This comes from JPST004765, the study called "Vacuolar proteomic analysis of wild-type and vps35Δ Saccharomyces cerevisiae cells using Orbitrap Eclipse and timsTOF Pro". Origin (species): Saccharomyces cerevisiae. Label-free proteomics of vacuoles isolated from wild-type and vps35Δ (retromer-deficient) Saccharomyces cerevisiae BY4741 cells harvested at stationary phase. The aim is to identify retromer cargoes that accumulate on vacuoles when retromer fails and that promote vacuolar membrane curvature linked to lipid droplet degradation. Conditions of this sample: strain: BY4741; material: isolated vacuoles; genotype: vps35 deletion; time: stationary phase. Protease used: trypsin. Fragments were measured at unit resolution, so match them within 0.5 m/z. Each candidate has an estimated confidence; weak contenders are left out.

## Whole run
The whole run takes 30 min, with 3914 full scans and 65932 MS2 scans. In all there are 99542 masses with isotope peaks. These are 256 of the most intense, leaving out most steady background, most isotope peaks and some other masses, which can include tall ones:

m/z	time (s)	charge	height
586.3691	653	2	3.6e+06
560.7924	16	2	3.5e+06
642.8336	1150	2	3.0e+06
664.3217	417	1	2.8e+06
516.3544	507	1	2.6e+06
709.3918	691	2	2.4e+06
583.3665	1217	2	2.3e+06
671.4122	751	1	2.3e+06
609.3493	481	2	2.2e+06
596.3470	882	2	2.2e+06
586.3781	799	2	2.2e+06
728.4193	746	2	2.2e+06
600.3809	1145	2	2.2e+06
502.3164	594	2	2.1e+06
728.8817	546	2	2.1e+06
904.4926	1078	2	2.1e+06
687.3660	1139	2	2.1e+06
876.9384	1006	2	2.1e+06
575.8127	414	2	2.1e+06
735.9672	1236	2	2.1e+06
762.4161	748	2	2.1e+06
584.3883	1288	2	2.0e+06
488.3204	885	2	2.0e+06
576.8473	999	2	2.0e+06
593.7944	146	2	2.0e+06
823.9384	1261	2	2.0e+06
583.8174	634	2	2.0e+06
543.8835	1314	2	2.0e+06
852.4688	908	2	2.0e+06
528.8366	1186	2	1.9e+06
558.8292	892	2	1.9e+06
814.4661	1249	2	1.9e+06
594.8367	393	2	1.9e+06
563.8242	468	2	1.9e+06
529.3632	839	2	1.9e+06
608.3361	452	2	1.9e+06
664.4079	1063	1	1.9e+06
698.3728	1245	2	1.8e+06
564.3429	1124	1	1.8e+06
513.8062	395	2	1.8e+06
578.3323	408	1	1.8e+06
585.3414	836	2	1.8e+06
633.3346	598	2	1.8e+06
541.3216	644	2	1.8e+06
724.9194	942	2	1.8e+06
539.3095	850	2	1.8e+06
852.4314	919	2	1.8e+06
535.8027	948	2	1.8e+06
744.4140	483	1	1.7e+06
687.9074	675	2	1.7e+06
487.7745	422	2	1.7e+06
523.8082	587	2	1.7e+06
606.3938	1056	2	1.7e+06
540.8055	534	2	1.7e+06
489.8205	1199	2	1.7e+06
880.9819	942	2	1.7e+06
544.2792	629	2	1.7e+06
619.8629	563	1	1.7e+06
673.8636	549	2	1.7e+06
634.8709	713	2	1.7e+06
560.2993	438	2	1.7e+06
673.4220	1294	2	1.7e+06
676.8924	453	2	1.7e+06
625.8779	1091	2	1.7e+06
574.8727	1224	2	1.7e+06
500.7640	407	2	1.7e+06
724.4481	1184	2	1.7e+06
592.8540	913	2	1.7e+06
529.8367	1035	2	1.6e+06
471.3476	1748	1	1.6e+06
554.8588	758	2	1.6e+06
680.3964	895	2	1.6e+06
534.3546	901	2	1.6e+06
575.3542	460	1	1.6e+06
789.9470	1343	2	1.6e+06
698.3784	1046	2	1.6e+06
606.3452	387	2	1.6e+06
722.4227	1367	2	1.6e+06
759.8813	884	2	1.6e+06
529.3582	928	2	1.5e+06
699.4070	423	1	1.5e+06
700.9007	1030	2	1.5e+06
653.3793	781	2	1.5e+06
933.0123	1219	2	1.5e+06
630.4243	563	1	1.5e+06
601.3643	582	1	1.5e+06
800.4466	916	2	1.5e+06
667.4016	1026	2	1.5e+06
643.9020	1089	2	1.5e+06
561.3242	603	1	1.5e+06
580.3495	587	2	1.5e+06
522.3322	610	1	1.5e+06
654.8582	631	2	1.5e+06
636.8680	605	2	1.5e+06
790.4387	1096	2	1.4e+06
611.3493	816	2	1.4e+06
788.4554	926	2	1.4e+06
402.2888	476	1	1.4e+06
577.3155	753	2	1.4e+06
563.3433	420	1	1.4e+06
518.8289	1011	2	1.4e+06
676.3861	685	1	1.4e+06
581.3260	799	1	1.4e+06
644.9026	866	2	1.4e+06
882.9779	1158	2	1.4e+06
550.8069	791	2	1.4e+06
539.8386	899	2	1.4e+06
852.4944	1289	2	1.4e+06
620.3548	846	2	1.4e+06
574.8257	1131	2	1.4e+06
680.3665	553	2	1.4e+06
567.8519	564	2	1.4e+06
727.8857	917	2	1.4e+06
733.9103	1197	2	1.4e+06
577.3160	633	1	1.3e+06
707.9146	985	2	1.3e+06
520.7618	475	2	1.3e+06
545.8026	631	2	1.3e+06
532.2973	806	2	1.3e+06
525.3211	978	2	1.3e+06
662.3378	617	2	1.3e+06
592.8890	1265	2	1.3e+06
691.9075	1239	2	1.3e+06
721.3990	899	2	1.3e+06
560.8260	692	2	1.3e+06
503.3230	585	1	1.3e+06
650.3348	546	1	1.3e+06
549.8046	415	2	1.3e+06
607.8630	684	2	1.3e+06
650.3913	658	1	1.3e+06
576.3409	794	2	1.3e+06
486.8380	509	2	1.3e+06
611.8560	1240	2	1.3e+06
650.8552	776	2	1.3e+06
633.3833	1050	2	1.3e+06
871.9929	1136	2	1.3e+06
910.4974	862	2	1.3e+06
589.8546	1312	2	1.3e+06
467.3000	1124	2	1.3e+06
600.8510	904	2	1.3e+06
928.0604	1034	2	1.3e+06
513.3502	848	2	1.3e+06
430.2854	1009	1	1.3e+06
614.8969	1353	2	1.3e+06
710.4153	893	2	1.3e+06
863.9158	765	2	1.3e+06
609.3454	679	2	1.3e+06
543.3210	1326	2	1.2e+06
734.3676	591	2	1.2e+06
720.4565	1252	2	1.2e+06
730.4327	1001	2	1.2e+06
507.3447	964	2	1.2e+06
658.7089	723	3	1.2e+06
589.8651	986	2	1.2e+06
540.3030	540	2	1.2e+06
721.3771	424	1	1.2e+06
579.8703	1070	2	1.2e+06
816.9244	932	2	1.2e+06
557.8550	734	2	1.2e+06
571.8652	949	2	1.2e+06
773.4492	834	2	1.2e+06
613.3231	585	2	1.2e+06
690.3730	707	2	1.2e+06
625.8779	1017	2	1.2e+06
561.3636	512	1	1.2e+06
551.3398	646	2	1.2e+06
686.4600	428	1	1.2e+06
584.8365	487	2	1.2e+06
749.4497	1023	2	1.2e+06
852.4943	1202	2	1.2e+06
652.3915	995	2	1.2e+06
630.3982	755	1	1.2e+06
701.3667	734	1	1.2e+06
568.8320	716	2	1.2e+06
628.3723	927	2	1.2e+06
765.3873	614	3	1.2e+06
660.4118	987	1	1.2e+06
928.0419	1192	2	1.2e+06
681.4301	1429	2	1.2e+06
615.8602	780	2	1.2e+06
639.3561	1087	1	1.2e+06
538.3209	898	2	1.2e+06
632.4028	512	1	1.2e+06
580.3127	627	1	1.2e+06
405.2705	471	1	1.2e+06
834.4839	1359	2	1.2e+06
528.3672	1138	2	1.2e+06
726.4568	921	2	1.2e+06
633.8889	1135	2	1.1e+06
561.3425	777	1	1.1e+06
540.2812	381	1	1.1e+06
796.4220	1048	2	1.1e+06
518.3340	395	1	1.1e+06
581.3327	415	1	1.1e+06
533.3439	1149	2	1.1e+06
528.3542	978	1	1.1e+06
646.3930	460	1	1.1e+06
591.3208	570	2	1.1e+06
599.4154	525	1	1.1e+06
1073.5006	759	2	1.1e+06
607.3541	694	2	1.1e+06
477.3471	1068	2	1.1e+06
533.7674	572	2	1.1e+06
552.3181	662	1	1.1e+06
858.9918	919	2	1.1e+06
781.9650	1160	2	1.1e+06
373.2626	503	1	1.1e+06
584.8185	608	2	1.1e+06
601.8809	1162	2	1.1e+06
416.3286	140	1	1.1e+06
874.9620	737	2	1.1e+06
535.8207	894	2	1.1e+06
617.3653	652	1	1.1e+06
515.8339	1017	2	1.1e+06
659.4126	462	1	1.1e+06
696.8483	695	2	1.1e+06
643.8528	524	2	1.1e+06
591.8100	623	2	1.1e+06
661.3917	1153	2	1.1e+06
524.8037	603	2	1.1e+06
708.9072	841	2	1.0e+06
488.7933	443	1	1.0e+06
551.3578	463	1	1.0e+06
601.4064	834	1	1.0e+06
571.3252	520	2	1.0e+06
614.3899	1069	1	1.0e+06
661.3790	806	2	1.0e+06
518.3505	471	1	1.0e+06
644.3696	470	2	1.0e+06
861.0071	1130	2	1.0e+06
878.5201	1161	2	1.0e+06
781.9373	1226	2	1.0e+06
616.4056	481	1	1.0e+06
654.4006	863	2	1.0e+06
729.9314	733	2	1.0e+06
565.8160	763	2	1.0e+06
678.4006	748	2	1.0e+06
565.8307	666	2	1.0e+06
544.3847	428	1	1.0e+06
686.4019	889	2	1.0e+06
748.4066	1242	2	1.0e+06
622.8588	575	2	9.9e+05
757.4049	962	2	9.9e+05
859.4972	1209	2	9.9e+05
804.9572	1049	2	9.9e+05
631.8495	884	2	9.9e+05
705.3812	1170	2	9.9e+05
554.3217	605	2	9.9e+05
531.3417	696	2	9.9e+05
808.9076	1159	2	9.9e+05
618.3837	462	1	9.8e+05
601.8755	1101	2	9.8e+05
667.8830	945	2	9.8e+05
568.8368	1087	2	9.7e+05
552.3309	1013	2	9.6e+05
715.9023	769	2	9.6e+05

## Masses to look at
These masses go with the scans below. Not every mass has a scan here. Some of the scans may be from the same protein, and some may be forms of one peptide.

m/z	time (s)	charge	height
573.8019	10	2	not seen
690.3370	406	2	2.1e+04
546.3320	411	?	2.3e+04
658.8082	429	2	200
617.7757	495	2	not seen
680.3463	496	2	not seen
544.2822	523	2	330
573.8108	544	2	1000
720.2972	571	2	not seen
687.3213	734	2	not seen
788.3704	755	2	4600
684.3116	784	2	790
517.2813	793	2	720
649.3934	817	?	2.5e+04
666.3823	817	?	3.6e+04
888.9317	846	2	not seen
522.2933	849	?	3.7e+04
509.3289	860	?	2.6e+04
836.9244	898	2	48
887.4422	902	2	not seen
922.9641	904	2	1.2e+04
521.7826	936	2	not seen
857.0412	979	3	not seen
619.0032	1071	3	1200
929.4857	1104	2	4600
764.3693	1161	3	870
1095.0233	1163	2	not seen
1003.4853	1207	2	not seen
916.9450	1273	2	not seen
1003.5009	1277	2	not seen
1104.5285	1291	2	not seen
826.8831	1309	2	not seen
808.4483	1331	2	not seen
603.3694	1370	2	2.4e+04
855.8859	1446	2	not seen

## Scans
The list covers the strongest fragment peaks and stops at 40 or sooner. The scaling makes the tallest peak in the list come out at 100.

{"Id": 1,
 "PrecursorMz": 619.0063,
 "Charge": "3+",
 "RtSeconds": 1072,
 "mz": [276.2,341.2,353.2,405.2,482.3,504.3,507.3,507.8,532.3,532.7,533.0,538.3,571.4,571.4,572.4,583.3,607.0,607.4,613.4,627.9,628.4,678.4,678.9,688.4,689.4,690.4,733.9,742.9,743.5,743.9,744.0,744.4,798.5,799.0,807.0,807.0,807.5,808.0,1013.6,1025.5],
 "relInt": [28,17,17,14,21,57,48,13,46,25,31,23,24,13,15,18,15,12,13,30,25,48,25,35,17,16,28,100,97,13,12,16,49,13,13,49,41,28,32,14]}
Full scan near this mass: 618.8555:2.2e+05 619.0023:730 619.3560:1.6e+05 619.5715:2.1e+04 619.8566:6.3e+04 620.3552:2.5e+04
Top candidate: ELQETLKPDLALVEEK
Certainty: 0.99
Explained peaks:
276.2 → y2 +EK
405.2 → y3 +E
504.3 → y4 +V
688.4 → y6 +AL
1013.6 → y9 +PDL
507.3 → y9^2
571.4 → y10^2 +K
627.9 → y11^2 +L
678.4 → y12^2 +T
742.9 → y13^2 +E
807.0 → y14^2 +Q
733.9 → y13-H2O^2
353.2 → b3-H2O
482.3 → b4-H2O
583.3 → b5-H2O
613.4 → parent-H2O^3
689.4 → y6 isotope

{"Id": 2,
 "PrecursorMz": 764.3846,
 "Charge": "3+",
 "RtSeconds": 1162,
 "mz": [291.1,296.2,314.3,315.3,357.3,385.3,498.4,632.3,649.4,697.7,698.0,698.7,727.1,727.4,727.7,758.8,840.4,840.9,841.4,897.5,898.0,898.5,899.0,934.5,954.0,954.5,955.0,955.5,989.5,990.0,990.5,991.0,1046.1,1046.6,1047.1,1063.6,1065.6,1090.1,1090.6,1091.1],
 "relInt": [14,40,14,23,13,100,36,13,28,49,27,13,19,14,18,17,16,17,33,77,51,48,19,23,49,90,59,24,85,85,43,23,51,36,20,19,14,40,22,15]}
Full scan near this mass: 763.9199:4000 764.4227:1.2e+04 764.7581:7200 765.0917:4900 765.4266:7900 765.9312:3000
Top candidate: ISLAINDIEC(cam)VEGIDSETGKK
Certainty: 0.90
Explained peaks:
649.4 → y6
934.5 → y9 +GID
1063.6 → y10 +E
897.5 → y16^2
954.0 → y17^2 +I
989.5 → y18^2 +A
1046.1 → y19^2 +L
697.7 → y19^3
314.3 → b3 +ISL
385.3 → b4 +A
498.4 → b5 +I
727.4 → b7 +ND
315.3 → y3-NH3
632.3 → y6-NH3
296.2 → b3-H2O
357.3 → a4
840.4 → b8 or y15^2
758.8 → parent-H2O^3

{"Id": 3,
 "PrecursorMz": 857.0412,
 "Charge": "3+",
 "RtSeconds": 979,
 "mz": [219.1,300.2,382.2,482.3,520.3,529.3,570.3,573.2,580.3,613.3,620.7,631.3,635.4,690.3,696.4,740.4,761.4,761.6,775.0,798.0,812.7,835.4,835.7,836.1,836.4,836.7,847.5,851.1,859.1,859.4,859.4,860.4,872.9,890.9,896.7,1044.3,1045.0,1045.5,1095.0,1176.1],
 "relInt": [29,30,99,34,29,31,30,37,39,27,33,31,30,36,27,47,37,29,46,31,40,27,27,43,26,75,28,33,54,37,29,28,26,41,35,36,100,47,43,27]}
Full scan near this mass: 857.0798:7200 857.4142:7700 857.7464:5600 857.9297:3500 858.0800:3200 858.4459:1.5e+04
Top candidate: M(ox)AYVDVINAHMGADDDTTLDEEK
Certainty: 0.90
Explained peaks:
520.3 → y4
835.4 → y7 +TTL
1045.0 → y19^2
1176.1 → y21^2 +YV
219.1 → b2 +M(ox)A
382.2 → b3 +Y
631.3 → b11^2
851.1 → parent-H2O^3

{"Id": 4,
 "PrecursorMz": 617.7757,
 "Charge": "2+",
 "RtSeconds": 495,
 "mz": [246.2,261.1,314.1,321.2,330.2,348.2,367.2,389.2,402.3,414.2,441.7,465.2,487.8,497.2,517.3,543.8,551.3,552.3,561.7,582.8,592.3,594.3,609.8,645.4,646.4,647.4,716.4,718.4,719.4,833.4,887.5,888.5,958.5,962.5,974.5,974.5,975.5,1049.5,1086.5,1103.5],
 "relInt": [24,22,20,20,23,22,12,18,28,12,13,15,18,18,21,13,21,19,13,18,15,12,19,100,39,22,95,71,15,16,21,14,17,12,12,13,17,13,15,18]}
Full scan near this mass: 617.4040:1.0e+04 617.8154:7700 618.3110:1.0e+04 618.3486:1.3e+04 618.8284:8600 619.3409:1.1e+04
Top candidate: MESGNAQDNRL
Certainty: 0.99
Explained peaks:
402.3 → y3 +NRL
517.3 → y4 +D
645.4 → y5 +Q
716.4 → y6 +A
887.5 → y8 +GN
974.5 → y9 +S
487.8 → y9^2
1103.5 → y10 +E
261.1 → b2 +ME
348.2 → b3 +S
718.4 → b7
833.4 → b8 +D
330.2 → b3-H2O
1086.5 → y10-NH3 or b10-NH3
646.4 → y5 isotope
719.4 → b7 isotope
888.5 → y8 isotope

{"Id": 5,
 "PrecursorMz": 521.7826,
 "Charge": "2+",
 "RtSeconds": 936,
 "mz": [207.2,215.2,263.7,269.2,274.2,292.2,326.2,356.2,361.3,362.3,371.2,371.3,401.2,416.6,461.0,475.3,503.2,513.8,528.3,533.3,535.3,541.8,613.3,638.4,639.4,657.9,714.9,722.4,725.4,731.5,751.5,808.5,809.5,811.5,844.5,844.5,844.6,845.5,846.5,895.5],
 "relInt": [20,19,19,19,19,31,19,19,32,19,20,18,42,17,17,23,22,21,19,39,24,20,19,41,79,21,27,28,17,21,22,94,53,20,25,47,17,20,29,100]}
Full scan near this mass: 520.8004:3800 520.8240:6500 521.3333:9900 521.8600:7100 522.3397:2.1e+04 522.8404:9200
Top candidate: FSGLYNITK
Certainty: 0.99
Explained peaks:
361.3 → y3 +ITK
475.3 → y4 +N
638.4 → y5 +Y
751.5 → y6 +L
808.5 → y7 +G
895.5 → y8 +S
292.2 → b3 +FSG
274.2 → b3-H2O
207.2 → a2
809.5 → y7 isotope

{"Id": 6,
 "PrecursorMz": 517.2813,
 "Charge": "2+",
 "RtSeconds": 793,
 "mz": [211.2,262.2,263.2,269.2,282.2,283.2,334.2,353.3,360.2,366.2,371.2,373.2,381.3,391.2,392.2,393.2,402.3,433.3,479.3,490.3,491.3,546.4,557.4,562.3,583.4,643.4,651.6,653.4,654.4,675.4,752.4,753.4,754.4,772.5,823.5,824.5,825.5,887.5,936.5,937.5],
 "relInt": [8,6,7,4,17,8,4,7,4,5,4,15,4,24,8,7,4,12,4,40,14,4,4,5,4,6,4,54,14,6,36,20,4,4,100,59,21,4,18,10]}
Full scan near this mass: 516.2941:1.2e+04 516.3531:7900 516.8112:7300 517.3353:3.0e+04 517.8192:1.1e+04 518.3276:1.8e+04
Top candidate: PIAVYVEDK
Certainty: 0.99
Explained peaks:
262.2 → y2 +DK
391.2 → y3 +E
490.3 → y4 +V
653.4 → y5 +Y
752.4 → y6 +V
823.5 → y7 +A
936.5 → y8 +I
211.2 → b2 +PI
282.2 → b3 +A
381.3 → b4 +V
643.4 → b6 +YV
772.5 → b7 +E
887.5 → b8 +D
373.2 → y3-H2O
353.3 → a4
392.2 → y3 isotope
491.3 → y4 isotope
654.4 → y5 isotope
753.4 → y6 isotope
824.5 → y7 isotope
937.5 → y8 isotope

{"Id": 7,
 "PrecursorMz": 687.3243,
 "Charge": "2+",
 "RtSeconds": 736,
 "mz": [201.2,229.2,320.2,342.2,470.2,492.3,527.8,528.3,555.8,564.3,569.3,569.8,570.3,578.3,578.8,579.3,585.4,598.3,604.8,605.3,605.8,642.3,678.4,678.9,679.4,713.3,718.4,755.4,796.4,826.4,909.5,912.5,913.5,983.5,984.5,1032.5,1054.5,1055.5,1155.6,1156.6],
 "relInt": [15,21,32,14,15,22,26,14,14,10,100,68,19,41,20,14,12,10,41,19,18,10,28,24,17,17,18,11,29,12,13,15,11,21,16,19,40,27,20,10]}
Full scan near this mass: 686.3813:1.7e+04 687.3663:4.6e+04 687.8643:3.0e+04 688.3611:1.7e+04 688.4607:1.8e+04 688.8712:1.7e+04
Top candidate: DLIDKPDDAATAE
Certainty: 0.99
Explained peaks:
320.2 → y3 +TAE
1032.5 → y10
229.2 → b2 +DL
342.2 → b3 +I
585.4 → b5 +DK
912.5 → b8 +PDD
983.5 → b9 +A
492.3 → b9^2
1054.5 → b10 +A
527.8 → b10^2
1155.6 → b11 +T
578.3 → b11^2
564.3 → y11-H2O^2
569.3 → b11-H2O^2
604.8 → b12-H2O^2
201.2 → a2 or y2-H2O
678.4 → parent-H2O^2
913.5 → b8 isotope
984.5 → b9 isotope
1055.5 → b10 isotope
1156.6 → b11 isotope

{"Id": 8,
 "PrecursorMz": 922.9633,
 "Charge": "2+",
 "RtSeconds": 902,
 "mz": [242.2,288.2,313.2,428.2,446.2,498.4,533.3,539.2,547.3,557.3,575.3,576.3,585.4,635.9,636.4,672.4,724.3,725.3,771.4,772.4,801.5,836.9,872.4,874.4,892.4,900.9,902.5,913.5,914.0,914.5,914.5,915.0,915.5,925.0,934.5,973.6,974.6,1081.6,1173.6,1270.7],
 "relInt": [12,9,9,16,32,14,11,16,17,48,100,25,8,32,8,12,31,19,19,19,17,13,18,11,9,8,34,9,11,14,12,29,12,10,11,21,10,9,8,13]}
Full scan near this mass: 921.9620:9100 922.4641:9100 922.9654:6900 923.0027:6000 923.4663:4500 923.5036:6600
Top candidate: ATSADEPTVATESSPLIR
Certainty: 0.99
Explained peaks:
288.2 → y2 +IR
498.4 → y4 +PL
585.4 → y5 +S
672.4 → y6 +S
801.5 → y7 +E
902.5 → y8 +T
973.6 → y9 +A
1270.7 → y12 +PTV
635.9 → y12^2
836.9 → y16^2
446.2 → b5
575.3 → b6 +E
872.4 → b9 +PTV
1173.6 → b12 +ATE
242.2 → b3-H2O
313.2 → b4-H2O
428.2 → b5-H2O
557.3 → b6-H2O
547.3 → a6
914.0 → parent-H2O^2
576.3 → b6 isotope
974.6 → y9 isotope

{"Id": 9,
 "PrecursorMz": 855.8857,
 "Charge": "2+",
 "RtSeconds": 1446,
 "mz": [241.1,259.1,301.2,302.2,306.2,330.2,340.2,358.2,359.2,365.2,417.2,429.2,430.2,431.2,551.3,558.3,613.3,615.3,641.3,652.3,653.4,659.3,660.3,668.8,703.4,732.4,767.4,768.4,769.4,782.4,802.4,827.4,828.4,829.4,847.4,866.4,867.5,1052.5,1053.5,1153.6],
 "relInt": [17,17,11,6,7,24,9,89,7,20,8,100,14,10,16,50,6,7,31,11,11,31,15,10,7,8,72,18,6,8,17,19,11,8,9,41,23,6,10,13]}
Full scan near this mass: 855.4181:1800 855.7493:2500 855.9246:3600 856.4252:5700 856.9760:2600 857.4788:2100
Top candidate: (ac)-SEVAETWVDTWM(ox)AK
Certainty: 0.99
Explained peaks:
365.2 → y3 +M(ox)AK
551.3 → y4 +W
652.3 → y5 +T
767.4 → y6 +D
866.4 → y7 +V
1052.5 → y8 +W
1153.6 → y9 +T
259.1 → b2 +(ac)-SE
358.2 → b3 +V
429.2 → b4 +A
558.3 → b5 +E
659.3 → b6 +T
782.4 → y13-H2O^2
241.1 → b2-H2O
340.2 → b3-H2O
641.3 → b6-H2O
827.4 → b7-H2O
330.2 → a3
359.2 → b3 isotope
430.2 → b4 isotope
660.3 → b6 isotope
768.4 → y6 isotope
828.4 → b7-H2O isotope
867.5 → y7 isotope

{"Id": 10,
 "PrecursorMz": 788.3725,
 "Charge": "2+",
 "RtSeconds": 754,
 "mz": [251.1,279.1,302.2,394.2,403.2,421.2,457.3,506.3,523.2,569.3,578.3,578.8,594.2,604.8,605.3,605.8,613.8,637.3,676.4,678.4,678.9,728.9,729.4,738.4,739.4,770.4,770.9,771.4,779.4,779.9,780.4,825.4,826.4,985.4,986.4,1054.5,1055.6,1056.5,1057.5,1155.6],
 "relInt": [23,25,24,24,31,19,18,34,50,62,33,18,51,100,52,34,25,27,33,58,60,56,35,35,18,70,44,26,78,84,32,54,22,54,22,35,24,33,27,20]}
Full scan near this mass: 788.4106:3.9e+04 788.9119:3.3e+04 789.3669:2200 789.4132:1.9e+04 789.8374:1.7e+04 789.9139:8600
Compared with scan 7, the neutral mass is about 202.10 Da heavier. Shared peaks include that scan's b10, b11 and b11^2.
Top candidate: DLIDKPDDAATAETT
Certainty: 0.99
Explained peaks:
421.2 → y4
457.3 → b4
1054.5 → b10
1155.6 → b11 +T
578.3 → b11^2
613.8 → b12^2 +A
678.4 → b13^2 +E
728.9 → b14^2 +T
1055.6 → b10 isotope

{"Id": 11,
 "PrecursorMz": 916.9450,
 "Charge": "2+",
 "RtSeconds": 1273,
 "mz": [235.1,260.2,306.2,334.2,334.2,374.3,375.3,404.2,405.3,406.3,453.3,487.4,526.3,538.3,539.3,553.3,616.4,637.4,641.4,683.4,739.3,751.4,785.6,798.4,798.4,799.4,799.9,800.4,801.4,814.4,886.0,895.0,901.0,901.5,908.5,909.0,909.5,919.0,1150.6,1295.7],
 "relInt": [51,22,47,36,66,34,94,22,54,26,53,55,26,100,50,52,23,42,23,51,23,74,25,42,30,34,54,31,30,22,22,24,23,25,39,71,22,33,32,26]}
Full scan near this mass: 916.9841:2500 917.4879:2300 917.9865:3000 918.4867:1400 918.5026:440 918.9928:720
Top candidate: YAVAFMDGQVNVYDLK
Certainty: 0.99
Explained peaks:
260.2 → y2 +LK
375.3 → y3 +D
538.3 → y4 +Y
637.4 → y5 +V
751.4 → y6 +N
1150.6 → y10
641.4 → y11^2 +M
799.9 → y14^2 +VAF
235.1 → b2 +YA
334.2 → b3 +V
405.3 → b4 +A
683.4 → b6 +FM
798.4 → b7 +D
1295.7 → b12
306.2 → a3

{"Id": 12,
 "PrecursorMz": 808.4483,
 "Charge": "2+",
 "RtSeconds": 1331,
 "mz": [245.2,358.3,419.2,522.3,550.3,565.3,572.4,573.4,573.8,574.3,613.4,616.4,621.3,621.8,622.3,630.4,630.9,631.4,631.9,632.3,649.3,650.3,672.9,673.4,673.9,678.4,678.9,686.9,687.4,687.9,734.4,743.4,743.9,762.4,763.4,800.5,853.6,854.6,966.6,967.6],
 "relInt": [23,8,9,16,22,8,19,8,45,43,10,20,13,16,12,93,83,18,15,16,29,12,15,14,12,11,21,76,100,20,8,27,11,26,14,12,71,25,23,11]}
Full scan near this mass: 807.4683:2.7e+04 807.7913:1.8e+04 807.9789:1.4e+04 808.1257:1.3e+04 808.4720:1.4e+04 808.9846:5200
Top candidate: TEDGFVIPALPAAVSK selected as M+1
Certainty: 0.60
Explained peaks:
572.4 → y6
853.6 → y9 +PAL
966.6 → y10 +I
550.3 → b5
649.3 → b6 +V
762.4 → b7 +I
522.3 → a5
621.3 → a6
734.4 → a7
573.4 → y6 isotope
650.3 → b6 isotope
763.4 → b7 isotope
854.6 → y9 isotope
967.6 → y10 isotope

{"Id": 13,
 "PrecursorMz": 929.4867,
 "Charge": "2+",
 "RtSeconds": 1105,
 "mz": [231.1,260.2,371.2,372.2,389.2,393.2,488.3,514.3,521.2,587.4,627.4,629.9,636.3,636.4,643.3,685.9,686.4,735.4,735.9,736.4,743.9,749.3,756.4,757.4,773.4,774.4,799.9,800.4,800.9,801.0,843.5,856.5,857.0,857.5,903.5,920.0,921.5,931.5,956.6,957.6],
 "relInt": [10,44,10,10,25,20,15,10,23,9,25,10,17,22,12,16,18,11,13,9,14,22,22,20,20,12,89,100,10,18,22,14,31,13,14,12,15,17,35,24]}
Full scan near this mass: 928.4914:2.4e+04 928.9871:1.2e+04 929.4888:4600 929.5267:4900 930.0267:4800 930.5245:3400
Top candidate: IKEETELIEGEVVEIQ
Certainty: 0.99
Explained peaks:
260.2 → y2 +IQ
389.2 → y3 +E
488.3 → y4 +V
587.4 → y5 +V
773.4 → y7 +GE
371.2 → b3 +IKE
843.5 → b7
956.6 → b8 +I
636.4 → b11^2 +EGE
685.9 → b12^2 +V
799.9 → b14^2 +VE
372.2 → y3-NH3
756.4 → y7-NH3
774.4 → y7 isotope
957.6 → b8 isotope

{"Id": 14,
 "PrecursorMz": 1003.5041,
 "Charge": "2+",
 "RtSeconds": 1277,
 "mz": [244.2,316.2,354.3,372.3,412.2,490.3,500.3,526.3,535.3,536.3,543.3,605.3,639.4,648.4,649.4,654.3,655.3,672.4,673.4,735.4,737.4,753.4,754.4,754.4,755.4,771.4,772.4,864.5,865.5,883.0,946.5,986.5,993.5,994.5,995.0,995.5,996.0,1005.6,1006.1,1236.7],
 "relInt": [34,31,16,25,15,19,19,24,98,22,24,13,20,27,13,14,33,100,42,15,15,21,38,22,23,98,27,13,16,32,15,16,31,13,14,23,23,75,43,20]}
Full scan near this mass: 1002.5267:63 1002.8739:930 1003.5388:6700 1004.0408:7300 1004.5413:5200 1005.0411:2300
Top candidate: SLDLNEVIEEESIYQPK
Certainty: 0.99
Explained peaks:
244.2 → y2 +PK
372.3 → y3 +Q
535.3 → y4 +Y
648.4 → y5 +I
735.4 → y6 +S
864.5 → y7 +E
993.5 → y8 +E
316.2 → b3 +SLD
543.3 → b5 +LN
672.4 → b6 +E
771.4 → b7 +V
354.3 → y3-H2O
412.2 → b4-NH3
526.3 → b5-NH3
654.3 → b6-H2O
655.3 → b6-NH3
753.4 → b7-H2O
754.4 → b7-NH3
995.5 → b9-H2O
536.3 → y4 isotope
649.4 → y5 isotope
673.4 → b6 isotope
772.4 → b7 isotope

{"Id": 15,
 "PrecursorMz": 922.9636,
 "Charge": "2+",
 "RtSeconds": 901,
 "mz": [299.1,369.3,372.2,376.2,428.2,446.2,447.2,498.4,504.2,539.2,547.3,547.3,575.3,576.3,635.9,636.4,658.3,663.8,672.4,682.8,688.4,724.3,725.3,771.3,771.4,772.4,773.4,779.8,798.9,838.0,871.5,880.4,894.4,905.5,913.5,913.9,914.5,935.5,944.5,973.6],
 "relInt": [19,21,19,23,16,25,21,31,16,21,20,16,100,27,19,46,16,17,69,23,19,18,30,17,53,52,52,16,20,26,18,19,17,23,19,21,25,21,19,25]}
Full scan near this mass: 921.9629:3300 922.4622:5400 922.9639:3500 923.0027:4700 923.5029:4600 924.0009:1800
Top candidate: ATSADEPTVATESSPLIR
Certainty: 0.35
Explained peaks:
498.4 → y4
672.4 → y6 +SS
973.6 → y9 +ATE
635.9 → y12^2 +PTV
446.2 → b5
575.3 → b6 +E
773.4 → b8 +PT
428.2 → b5-H2O
547.3 → a6
913.9 → parent-H2O^2
576.3 → b6 isotope

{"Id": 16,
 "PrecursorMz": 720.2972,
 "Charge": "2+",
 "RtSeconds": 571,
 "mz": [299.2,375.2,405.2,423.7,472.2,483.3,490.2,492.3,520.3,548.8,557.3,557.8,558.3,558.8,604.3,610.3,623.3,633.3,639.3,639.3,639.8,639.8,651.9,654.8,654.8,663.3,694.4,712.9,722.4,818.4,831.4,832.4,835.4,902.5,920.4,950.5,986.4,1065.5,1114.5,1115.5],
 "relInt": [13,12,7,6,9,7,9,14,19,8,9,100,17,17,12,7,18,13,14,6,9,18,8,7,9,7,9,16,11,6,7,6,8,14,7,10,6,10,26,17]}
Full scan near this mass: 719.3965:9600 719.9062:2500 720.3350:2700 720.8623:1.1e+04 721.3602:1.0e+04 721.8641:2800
Top candidate: MGADDDTTLDEEK
Certainty: 0.99
Explained peaks:
405.2 → y3 +EEK
520.3 → y4 +D
633.3 → y5 +L
835.4 → y7 +TT
950.5 → y8 +D
1065.5 → y9 +D
654.8 → y12^2 +GAD
375.2 → b4
490.2 → b5 +D
920.4 → b9
818.4 → y7-NH3
472.2 → b5-H2O
902.5 → b9-H2O

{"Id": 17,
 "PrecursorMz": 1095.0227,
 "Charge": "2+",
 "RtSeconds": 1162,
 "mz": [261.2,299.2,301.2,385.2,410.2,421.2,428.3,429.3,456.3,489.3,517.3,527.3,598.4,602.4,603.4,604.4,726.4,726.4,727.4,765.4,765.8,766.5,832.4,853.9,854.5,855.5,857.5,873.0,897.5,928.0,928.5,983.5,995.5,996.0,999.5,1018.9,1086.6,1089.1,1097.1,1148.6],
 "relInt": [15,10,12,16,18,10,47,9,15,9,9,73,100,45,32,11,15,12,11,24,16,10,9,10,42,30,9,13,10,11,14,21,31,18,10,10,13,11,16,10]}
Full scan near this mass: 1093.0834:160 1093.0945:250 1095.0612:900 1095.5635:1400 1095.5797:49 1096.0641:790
Top candidate: AQVEVAQQEYDYYNDLLK
Certainty: 0.99
Explained peaks:
602.4 → y5
765.4 → y6 +Y
928.5 → y7 +Y
995.5 → y16^2
299.2 → b3 +AQV
428.3 → b4 +E
527.3 → b5 +V
598.4 → b6 +A
726.4 → b7 +Q
854.5 → b8 +Q
983.5 → b9 +E
410.2 → b4-H2O
429.3 → b4 isotope

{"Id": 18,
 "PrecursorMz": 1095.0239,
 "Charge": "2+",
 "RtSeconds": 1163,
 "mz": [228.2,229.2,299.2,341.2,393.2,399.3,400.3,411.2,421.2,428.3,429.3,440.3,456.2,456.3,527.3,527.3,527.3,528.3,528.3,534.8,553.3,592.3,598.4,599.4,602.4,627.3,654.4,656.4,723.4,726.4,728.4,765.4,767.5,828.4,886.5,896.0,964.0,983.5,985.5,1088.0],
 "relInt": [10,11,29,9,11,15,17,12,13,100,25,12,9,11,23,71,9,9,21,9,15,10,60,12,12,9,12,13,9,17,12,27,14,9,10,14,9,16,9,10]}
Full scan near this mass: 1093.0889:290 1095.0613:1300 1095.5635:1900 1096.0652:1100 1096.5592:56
The same precursor as scan 17 and at about the same time. Recurring here: that scan's b3, b4, b5, b6, b7, b9, y5 and y6.
Top candidate: AQVEVAQQEYDYYNDLLK
Certainty: 0.90
Explained peaks:
602.4 → y5
765.4 → y6 +Y
299.2 → b3 +AQV
428.3 → b4 +E
527.3 → b5 +V
598.4 → b6 +A
726.4 → b7 +Q
983.5 → b9 +QE
411.2 → b4-NH3
400.3 → a4
429.3 → b4 isotope
599.4 → b6 isotope

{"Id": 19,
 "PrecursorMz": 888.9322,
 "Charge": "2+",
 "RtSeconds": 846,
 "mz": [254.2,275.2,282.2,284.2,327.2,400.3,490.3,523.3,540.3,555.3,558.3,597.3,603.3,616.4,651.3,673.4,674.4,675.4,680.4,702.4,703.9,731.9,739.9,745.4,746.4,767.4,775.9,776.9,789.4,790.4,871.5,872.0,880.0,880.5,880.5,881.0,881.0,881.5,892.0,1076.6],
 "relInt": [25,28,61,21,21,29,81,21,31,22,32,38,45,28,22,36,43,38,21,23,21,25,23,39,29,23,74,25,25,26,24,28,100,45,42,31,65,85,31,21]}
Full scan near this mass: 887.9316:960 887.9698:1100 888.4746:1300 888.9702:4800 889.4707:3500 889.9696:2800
Top candidate: QAVTSAGSGC(cam)IAALDAER
Certainty: 0.99
Explained peaks:
490.3 → y4
603.3 → y5 +L
674.4 → y6 +A
745.4 → y7 +A
739.9 → y15^2
789.4 → y16^2 +V
400.3 → b4
558.3 → b6 +SA
702.4 → b8 +GS
680.4 → y14-H2O^2
282.2 → b3-NH3
540.3 → b6-H2O
597.3 → b7-H2O
880.0 → parent-H2O^2

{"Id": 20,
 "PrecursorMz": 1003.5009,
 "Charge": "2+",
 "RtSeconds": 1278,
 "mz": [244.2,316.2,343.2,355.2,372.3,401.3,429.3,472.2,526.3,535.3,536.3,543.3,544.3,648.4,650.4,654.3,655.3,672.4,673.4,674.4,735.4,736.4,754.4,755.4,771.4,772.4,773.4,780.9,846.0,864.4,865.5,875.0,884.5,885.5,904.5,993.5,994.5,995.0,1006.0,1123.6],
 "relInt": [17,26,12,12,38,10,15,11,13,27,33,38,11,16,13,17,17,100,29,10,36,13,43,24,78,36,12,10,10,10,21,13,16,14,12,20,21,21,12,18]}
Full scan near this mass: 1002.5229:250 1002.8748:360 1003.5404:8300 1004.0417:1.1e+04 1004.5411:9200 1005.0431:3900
The same precursor as scan 14 and at about the same time. Shared peaks include scan 14's b7, y2, y3, y4, y5, y6, y7 and y8.
Top candidate: SLDLNEVIEEESIYQPK
Certainty: 0.99
Explained peaks:
244.2 → y2 +PK
372.3 → y3 +Q
535.3 → y4 +Y
648.4 → y5 +I
735.4 → y6 +S
864.4 → y7 +E
993.5 → y8 +E
846.0 → y14^2
316.2 → b3 +SLD
429.3 → b4 +L
543.3 → b5 +N
672.4 → b6 +E
771.4 → b7 +V
884.5 → b8 +I
355.2 → y3-NH3
526.3 → b5-NH3
654.3 → b6-H2O
655.3 → b6-NH3
754.4 → b7-NH3
401.3 → a4
994.5 → parent-H2O^2
544.3 → b5 isotope
673.4 → b6 isotope
736.4 → y6 isotope
755.4 → b7-NH3 isotope
772.4 → b7 isotope

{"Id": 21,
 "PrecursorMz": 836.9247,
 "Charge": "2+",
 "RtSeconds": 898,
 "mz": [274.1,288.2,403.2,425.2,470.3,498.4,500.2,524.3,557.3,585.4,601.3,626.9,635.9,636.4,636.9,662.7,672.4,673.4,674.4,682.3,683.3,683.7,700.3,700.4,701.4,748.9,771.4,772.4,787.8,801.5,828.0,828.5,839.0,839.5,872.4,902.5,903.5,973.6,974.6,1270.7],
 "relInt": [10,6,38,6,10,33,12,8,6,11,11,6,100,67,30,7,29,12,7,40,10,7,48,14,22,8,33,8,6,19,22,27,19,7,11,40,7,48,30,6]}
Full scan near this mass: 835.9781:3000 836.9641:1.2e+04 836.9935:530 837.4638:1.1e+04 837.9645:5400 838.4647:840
Against scan 8, the neutral mass is about 172.08 Da lighter. Recurring here: scan 8's y4, y5, y6, y7, y8, y9, y12 and y12^2. Shifted by that mass: scan 8's b5 to 274.1 (b3 here), b6 to 403.2 (b4 here), b9 to 700.3 (b7 here).
Top candidate: SADEPTVATESSPLIR
Certainty: 0.99
Explained peaks:
288.2 → y2 +IR
498.4 → y4 +PL
585.4 → y5 +S
672.4 → y6 +S
801.5 → y7 +E
902.5 → y8 +T
973.6 → y9 +A
1270.7 → y12 +PTV
635.9 → y12^2
274.1 → b3 +SAD
403.2 → b4 +E
500.2 → b5 +P
601.3 → b6 +T
700.3 → b7 +V
771.4 → b8 +A
872.4 → b9 +T
626.9 → y12-H2O^2
748.9 → y14-H2O^2
682.3 → b7-H2O
828.0 → parent-H2O^2
673.4 → y6 isotope
683.3 → b7-H2O isotope
772.4 → b8 isotope
903.5 → y8 isotope
974.6 → y9 isotope

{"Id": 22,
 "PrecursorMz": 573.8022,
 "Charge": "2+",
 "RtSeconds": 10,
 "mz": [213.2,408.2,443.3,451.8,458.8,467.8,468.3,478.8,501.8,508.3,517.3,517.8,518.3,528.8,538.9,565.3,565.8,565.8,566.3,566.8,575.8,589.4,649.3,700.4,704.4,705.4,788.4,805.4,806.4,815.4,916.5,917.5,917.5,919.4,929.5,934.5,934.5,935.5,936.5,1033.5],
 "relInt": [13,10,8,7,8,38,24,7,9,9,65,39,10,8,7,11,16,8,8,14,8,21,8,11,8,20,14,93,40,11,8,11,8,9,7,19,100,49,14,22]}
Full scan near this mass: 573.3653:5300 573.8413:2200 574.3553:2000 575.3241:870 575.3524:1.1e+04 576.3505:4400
Top candidate: IVETDQEGKK
Certainty: 0.99
Explained peaks:
589.4 → y5
704.4 → y6 +D
805.4 → y7 +T
934.5 → y8 +E
467.8 → y8^2
1033.5 → y9 +V
517.3 → y9^2
213.2 → b2 +IV
443.3 → b4 +ET
815.4 → b7 +DQE
788.4 → y7-NH3
916.5 → y8-H2O
917.5 → y8-NH3
458.8 → y8-H2O^2
508.3 → y9-H2O^2
806.4 → y7 isotope
935.5 → y8 isotope

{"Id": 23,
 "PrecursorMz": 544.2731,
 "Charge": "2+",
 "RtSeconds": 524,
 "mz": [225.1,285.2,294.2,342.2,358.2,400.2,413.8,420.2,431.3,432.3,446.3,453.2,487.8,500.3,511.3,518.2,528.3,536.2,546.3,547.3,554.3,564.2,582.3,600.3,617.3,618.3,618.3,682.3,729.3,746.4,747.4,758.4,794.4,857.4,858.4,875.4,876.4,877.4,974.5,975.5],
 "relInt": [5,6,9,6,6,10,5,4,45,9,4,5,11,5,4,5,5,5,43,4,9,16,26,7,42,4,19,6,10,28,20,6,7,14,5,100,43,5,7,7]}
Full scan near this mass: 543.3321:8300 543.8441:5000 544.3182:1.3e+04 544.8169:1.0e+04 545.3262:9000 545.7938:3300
Top candidate: LVEEAN(deam)HFK
Certainty: 0.98
Explained peaks:
294.2 → y2 +FK
431.3 → y3 +H
546.3 → y4 +N(deam)
617.3 → y5 +A
746.4 → y6 +E
875.4 → y7 +E
974.5 → y8 +V
487.8 → y8^2
342.2 → b3 +LVE
794.4 → b7
528.3 → y4-H2O
600.3 → y5-NH3
729.3 → y6-NH3
857.4 → y7-H2O
453.2 → b4-H2O
432.3 → y3 isotope
547.3 → y4 isotope
618.3 → y5 isotope
876.4 → y7 isotope

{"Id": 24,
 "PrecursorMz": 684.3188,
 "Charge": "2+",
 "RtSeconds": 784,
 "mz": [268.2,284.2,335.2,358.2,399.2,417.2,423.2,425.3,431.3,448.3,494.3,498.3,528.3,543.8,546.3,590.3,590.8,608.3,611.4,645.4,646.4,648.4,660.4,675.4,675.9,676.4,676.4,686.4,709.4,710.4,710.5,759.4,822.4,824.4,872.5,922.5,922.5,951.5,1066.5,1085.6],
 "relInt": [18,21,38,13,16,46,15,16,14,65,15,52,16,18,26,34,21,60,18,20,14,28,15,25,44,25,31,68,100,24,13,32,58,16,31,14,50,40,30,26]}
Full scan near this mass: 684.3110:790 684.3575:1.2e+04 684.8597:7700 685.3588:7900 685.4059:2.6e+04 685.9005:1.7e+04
Top candidate: STLDELTNAM(ox)EK
Certainty: 0.99
Explained peaks:
423.2 → y3 +M(ox)EK
494.3 → y4 +A
608.3 → y5 +N
709.4 → y6 +T
822.4 → y7 +L
951.5 → y8 +E
1066.5 → y9 +D
417.2 → b4
546.3 → b5 +E
284.2 → b3-H2O
399.2 → b4-H2O
528.3 → b5-H2O
590.3 → y10^2 or y5-H2O
675.4 → parent-H2O^2
710.4 → y6 isotope

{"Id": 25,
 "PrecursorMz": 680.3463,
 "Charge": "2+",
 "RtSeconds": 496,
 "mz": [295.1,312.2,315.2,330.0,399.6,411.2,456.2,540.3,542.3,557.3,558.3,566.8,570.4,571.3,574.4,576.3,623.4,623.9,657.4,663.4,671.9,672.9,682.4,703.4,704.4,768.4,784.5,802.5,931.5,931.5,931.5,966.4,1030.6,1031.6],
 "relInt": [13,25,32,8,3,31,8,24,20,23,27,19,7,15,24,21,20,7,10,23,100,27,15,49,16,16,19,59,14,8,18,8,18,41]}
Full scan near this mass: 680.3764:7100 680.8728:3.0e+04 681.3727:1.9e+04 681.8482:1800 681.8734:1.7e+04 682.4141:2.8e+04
Top candidate: NNTVEVEDVK(cam)R
Certainty: 0.70
Explained peaks:
574.4 → y4
703.4 → y5 +E
802.5 → y6 +V
931.5 → y7 +E
1030.6 → y8 +V
623.4 → y10^2 +NT
558.3 → b5
657.4 → b6 +V
784.5 → y6-H2O
312.2 → b3-H2O
411.2 → b4-H2O
540.3 → b5-H2O
768.4 → b7-H2O
557.3 → y4-NH3 or y9-H2O^2
704.4 → y5 isotope

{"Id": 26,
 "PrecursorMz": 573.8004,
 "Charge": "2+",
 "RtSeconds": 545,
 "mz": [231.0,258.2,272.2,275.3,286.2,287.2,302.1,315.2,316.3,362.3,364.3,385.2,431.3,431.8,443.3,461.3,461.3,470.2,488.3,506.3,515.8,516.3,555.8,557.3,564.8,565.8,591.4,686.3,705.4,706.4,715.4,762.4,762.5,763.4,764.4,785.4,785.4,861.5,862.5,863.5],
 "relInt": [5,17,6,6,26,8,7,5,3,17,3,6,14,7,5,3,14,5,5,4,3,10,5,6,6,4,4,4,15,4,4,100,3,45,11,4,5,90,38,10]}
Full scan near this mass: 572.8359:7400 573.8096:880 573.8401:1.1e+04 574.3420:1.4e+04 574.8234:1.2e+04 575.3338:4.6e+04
Top candidate: DGIVGDEVSKK
Certainty: 0.99
Explained peaks:
275.3 → y2 +KK
362.3 → y3 +S
461.3 → y4 +V
705.4 → y6 +DE
762.4 → y7 +G
861.5 → y8 +V
431.3 → y8^2
516.3 → y10^2 +GI
286.2 → b3 +DGI
385.2 → b4 +V
557.3 → b6 +GD
686.3 → b7 +E
785.4 → b8 +V
443.3 → y4-H2O
258.2 → a3
564.8 → parent-H2O^2
706.4 → y6 isotope
862.5 → y8 isotope

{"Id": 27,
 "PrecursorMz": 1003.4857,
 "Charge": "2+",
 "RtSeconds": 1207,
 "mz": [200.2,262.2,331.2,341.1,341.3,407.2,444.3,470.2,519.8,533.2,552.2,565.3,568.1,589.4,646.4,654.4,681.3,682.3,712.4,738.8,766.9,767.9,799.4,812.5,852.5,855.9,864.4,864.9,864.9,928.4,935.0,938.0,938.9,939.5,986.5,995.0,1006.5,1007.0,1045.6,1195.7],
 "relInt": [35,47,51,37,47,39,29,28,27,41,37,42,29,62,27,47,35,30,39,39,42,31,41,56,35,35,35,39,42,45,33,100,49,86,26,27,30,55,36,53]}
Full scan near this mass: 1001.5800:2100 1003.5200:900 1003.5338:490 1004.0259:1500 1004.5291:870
Top candidate: not identified

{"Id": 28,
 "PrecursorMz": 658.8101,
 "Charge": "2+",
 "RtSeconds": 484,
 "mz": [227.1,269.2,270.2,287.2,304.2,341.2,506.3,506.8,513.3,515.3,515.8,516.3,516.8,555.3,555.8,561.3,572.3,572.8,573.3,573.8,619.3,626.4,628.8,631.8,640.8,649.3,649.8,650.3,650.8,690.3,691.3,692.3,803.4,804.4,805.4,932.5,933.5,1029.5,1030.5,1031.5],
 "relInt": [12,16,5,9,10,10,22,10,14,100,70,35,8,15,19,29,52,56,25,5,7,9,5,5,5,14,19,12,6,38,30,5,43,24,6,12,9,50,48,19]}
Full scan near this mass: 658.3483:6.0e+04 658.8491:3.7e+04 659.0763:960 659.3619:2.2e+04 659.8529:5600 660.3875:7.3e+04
Top candidate: unknown

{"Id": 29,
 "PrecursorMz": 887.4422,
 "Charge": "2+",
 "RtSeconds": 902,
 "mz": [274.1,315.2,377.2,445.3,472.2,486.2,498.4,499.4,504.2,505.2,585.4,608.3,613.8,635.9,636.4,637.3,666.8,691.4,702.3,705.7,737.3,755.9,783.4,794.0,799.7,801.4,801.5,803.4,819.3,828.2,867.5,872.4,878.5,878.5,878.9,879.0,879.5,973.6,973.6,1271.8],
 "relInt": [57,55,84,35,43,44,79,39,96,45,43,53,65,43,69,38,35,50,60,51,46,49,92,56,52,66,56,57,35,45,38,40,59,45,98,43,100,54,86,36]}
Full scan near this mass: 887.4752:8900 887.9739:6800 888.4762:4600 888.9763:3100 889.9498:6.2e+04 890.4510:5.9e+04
Against scan 8, the neutral mass is about 71.04 Da lighter. The peaks in common include that scan's y4, y5, y7, y9 and y12^2. Shifted by that mass: scan 8's b6 to 504.2 (b5 here).
Top candidate: TSADEPTVATESSPLIR
Certainty: 0.75
Explained peaks:
498.4 → y4
585.4 → y5 +S
801.5 → y7 +ES
973.6 → y9 +AT
635.9 → y12^2 +PTV
504.2 → b5
702.3 → b7 +PT
872.4 → b9 +VA
486.2 → b5-H2O
878.5 → parent-H2O^2

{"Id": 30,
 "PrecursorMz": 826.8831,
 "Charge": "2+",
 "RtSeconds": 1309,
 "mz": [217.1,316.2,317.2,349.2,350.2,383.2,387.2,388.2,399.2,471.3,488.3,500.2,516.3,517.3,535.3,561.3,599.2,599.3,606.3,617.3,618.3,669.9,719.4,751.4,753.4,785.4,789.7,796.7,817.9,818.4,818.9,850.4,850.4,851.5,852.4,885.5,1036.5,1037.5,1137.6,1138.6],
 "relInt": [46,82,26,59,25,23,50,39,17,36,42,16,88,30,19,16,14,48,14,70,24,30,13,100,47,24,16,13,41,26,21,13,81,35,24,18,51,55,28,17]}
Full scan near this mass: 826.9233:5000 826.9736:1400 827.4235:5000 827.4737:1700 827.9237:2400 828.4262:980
Top candidate: SEVAETWVDTWMAK
Certainty: 0.99
Explained peaks:
349.2 → y3 +MAK
535.3 → y4 +W
751.4 → y6 +DT
850.4 → y7 +V
1036.5 → y8 +W
1137.6 → y9 +T
217.1 → b2 +SE
316.2 → b3 +V
387.2 → b4 +A
516.3 → b5 +E
617.3 → b6 +T
599.3 → b6-H2O
785.4 → b7-H2O
488.3 → a5
817.9 → parent-H2O^2
851.5 → y7 isotope
1138.6 → y9 isotope

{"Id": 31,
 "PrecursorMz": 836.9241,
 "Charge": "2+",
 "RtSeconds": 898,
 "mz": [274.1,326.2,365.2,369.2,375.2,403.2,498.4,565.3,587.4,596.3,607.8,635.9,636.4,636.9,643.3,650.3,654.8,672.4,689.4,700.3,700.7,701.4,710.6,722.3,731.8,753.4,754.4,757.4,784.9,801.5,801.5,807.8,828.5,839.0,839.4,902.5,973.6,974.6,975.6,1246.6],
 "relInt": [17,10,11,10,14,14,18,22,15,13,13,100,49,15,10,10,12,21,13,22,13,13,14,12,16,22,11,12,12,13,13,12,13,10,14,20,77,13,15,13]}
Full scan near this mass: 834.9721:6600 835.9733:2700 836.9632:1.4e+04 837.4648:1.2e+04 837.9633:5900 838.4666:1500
Same precursor as scan 21 and at about the same time. Recurring here: that scan's b4, b7, y4, y6, y7, y8, y9 and y12^2.
Top candidate: SADEPTVATESSPLIR
Certainty: 0.99
Explained peaks:
498.4 → y4
672.4 → y6 +SS
801.5 → y7 +E
902.5 → y8 +T
973.6 → y9 +A
587.4 → y11^2 +TV
635.9 → y12^2 +P
274.1 → b3 +SAD
403.2 → b4 +E
700.3 → b7 +PTV
753.4 → b8-H2O
375.2 → a4
754.4 → b8-H2O isotope
974.6 → y9 isotope

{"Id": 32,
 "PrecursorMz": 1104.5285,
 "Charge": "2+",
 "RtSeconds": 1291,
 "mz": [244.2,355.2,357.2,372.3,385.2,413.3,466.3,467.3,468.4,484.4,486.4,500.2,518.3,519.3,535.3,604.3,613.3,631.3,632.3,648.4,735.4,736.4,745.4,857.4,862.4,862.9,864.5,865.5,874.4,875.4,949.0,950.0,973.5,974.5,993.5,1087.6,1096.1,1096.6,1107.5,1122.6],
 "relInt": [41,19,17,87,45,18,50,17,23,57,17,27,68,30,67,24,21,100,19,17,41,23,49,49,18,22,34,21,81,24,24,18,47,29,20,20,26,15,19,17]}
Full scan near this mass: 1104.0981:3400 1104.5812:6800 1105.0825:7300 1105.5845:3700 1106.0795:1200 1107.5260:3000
Against scan 14, the neutral mass is about 202.05 Da heavier. The peaks in common include that scan's y2, y3, y4, y5, y6, y7 and y8. Moved by the same mass: that scan's b3 to 518.3 (b5 here), b5 to 745.4 (b7 here), b6 to 874.4 (b8 here), b7 to 973.5 (b9 here).
Top candidate: DSSLDLNEVIEEESIYQPK
Certainty: 0.99
Explained peaks:
244.2 → y2 +PK
372.3 → y3 +Q
535.3 → y4 +Y
648.4 → y5 +I
735.4 → y6 +S
864.5 → y7 +E
993.5 → y8 +E
1122.6 → y9 +E
518.3 → b5
631.3 → b6 +L
745.4 → b7 +N
874.4 → b8 +E
973.5 → b9 +V
355.2 → y3-NH3
385.2 → b4-H2O
500.2 → b5-H2O
613.3 → b6-H2O
857.4 → b8-NH3
519.3 → b5 isotope
632.3 → b6 isotope
736.4 → y6 isotope
865.5 → y7 isotope
875.4 → b8 isotope
974.5 → b9 isotope

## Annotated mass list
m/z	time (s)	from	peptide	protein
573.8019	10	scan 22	IVETDQEGKK	SIF2
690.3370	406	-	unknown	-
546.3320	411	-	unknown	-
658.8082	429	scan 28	unknown	-
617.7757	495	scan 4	MESGNAQDNRL	PEX14
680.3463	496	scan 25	NNTVEVEDVK(cam)R (uncertain)	RVB2, if the peptide is right
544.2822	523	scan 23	LVEEAN(deam)HFK	SHE10
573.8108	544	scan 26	DGIVGDEVSKK	PEX14
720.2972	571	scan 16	MGADDDTTLDEEK	SHE10
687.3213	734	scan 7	DLIDKPDDAATAE	PGA2
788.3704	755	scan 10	DLIDKPDDAATAETT	PGA2
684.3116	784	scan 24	STLDELTNAM(ox)EK	SHE10
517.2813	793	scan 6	PIAVYVEDK	LAT1
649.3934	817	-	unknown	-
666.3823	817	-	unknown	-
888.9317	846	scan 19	QAVTSAGSGC(cam)IAALDAER	TRR2
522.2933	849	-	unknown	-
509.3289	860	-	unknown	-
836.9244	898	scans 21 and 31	SADEPTVATESSPLIR	AVT6
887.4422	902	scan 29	TSADEPTVATESSPLIR (uncertain)	AVT6, if the peptide is right
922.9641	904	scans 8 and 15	ATSADEPTVATESSPLIR	AVT6
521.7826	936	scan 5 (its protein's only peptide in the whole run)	FSGLYNITK	YND1 (rests on one peptide)
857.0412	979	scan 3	M(ox)AYVDVINAHMGADDDTTLDEEK	SHE10
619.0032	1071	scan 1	ELQETLKPDLALVEEK	RVS167
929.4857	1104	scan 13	IKEETELIEGEVVEIQ	RVB2
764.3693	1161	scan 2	ISLAINDIEC(cam)VEGIDSETGKK	SHE10
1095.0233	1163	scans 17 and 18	AQVEVAQQEYDYYNDLLK	RVS167
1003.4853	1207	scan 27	unknown	-
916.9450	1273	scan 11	YAVAFMDGQVNVYDLK	SIF2
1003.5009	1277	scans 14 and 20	SLDLNEVIEEESIYQPK	AVT6
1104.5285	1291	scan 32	DSSLDLNEVIEEESIYQPK	AVT6
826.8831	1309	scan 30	SEVAETWVDTWMAK	PGA2
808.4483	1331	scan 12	TEDGFVIPALPAAVSK selected as M+1 (uncertain)	RPC82, if the peptide is right
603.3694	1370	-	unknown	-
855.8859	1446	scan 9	(ac)-SEVAETWVDTWM(ox)AK	PGA2

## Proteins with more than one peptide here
- Scans 1, 17 and 18: 2 peptides of Reduced viability upon starvation protein 167 (RVS167, P39743). These scans cover residues 112-127 and 185-202 of its 482 residues.
- Scans 2, 3, 16, 23 and 24: 5 peptides of Outer spore wall assembly protein SHE10 (SHE10, P53075). These scans cover residues 309-317, 334-354, 383-394 and 433-455 of its 577 residues.
- Scans 4 and 26: 2 peptides of Peroxisomal membrane protein PEX14 (PEX14, P53112). These scans cover residues 57-67 and 240-250 of its 341 residues.
- Scans 7, 9, 10 and 30: 3 peptides of Processing of GAS1 and ALP protein 2 (PGA2, P53903). These scans cover residues 2-15 and 68-82 of its 129 residues.
- Scans 8, 14, 20, 21, 31 and 32: 4 peptides of Vacuolar amino acid transporter 6 (AVT6, P40074). These scans cover residues 313-349 of its 448 residues. Scans 15 and 29 may belong here too.
- Scans 11 and 22: 2 peptides of SIR4-interacting protein SIF2 (SIF2, P38262). These scans cover residues 187-196 and 457-472 of its 535 residues.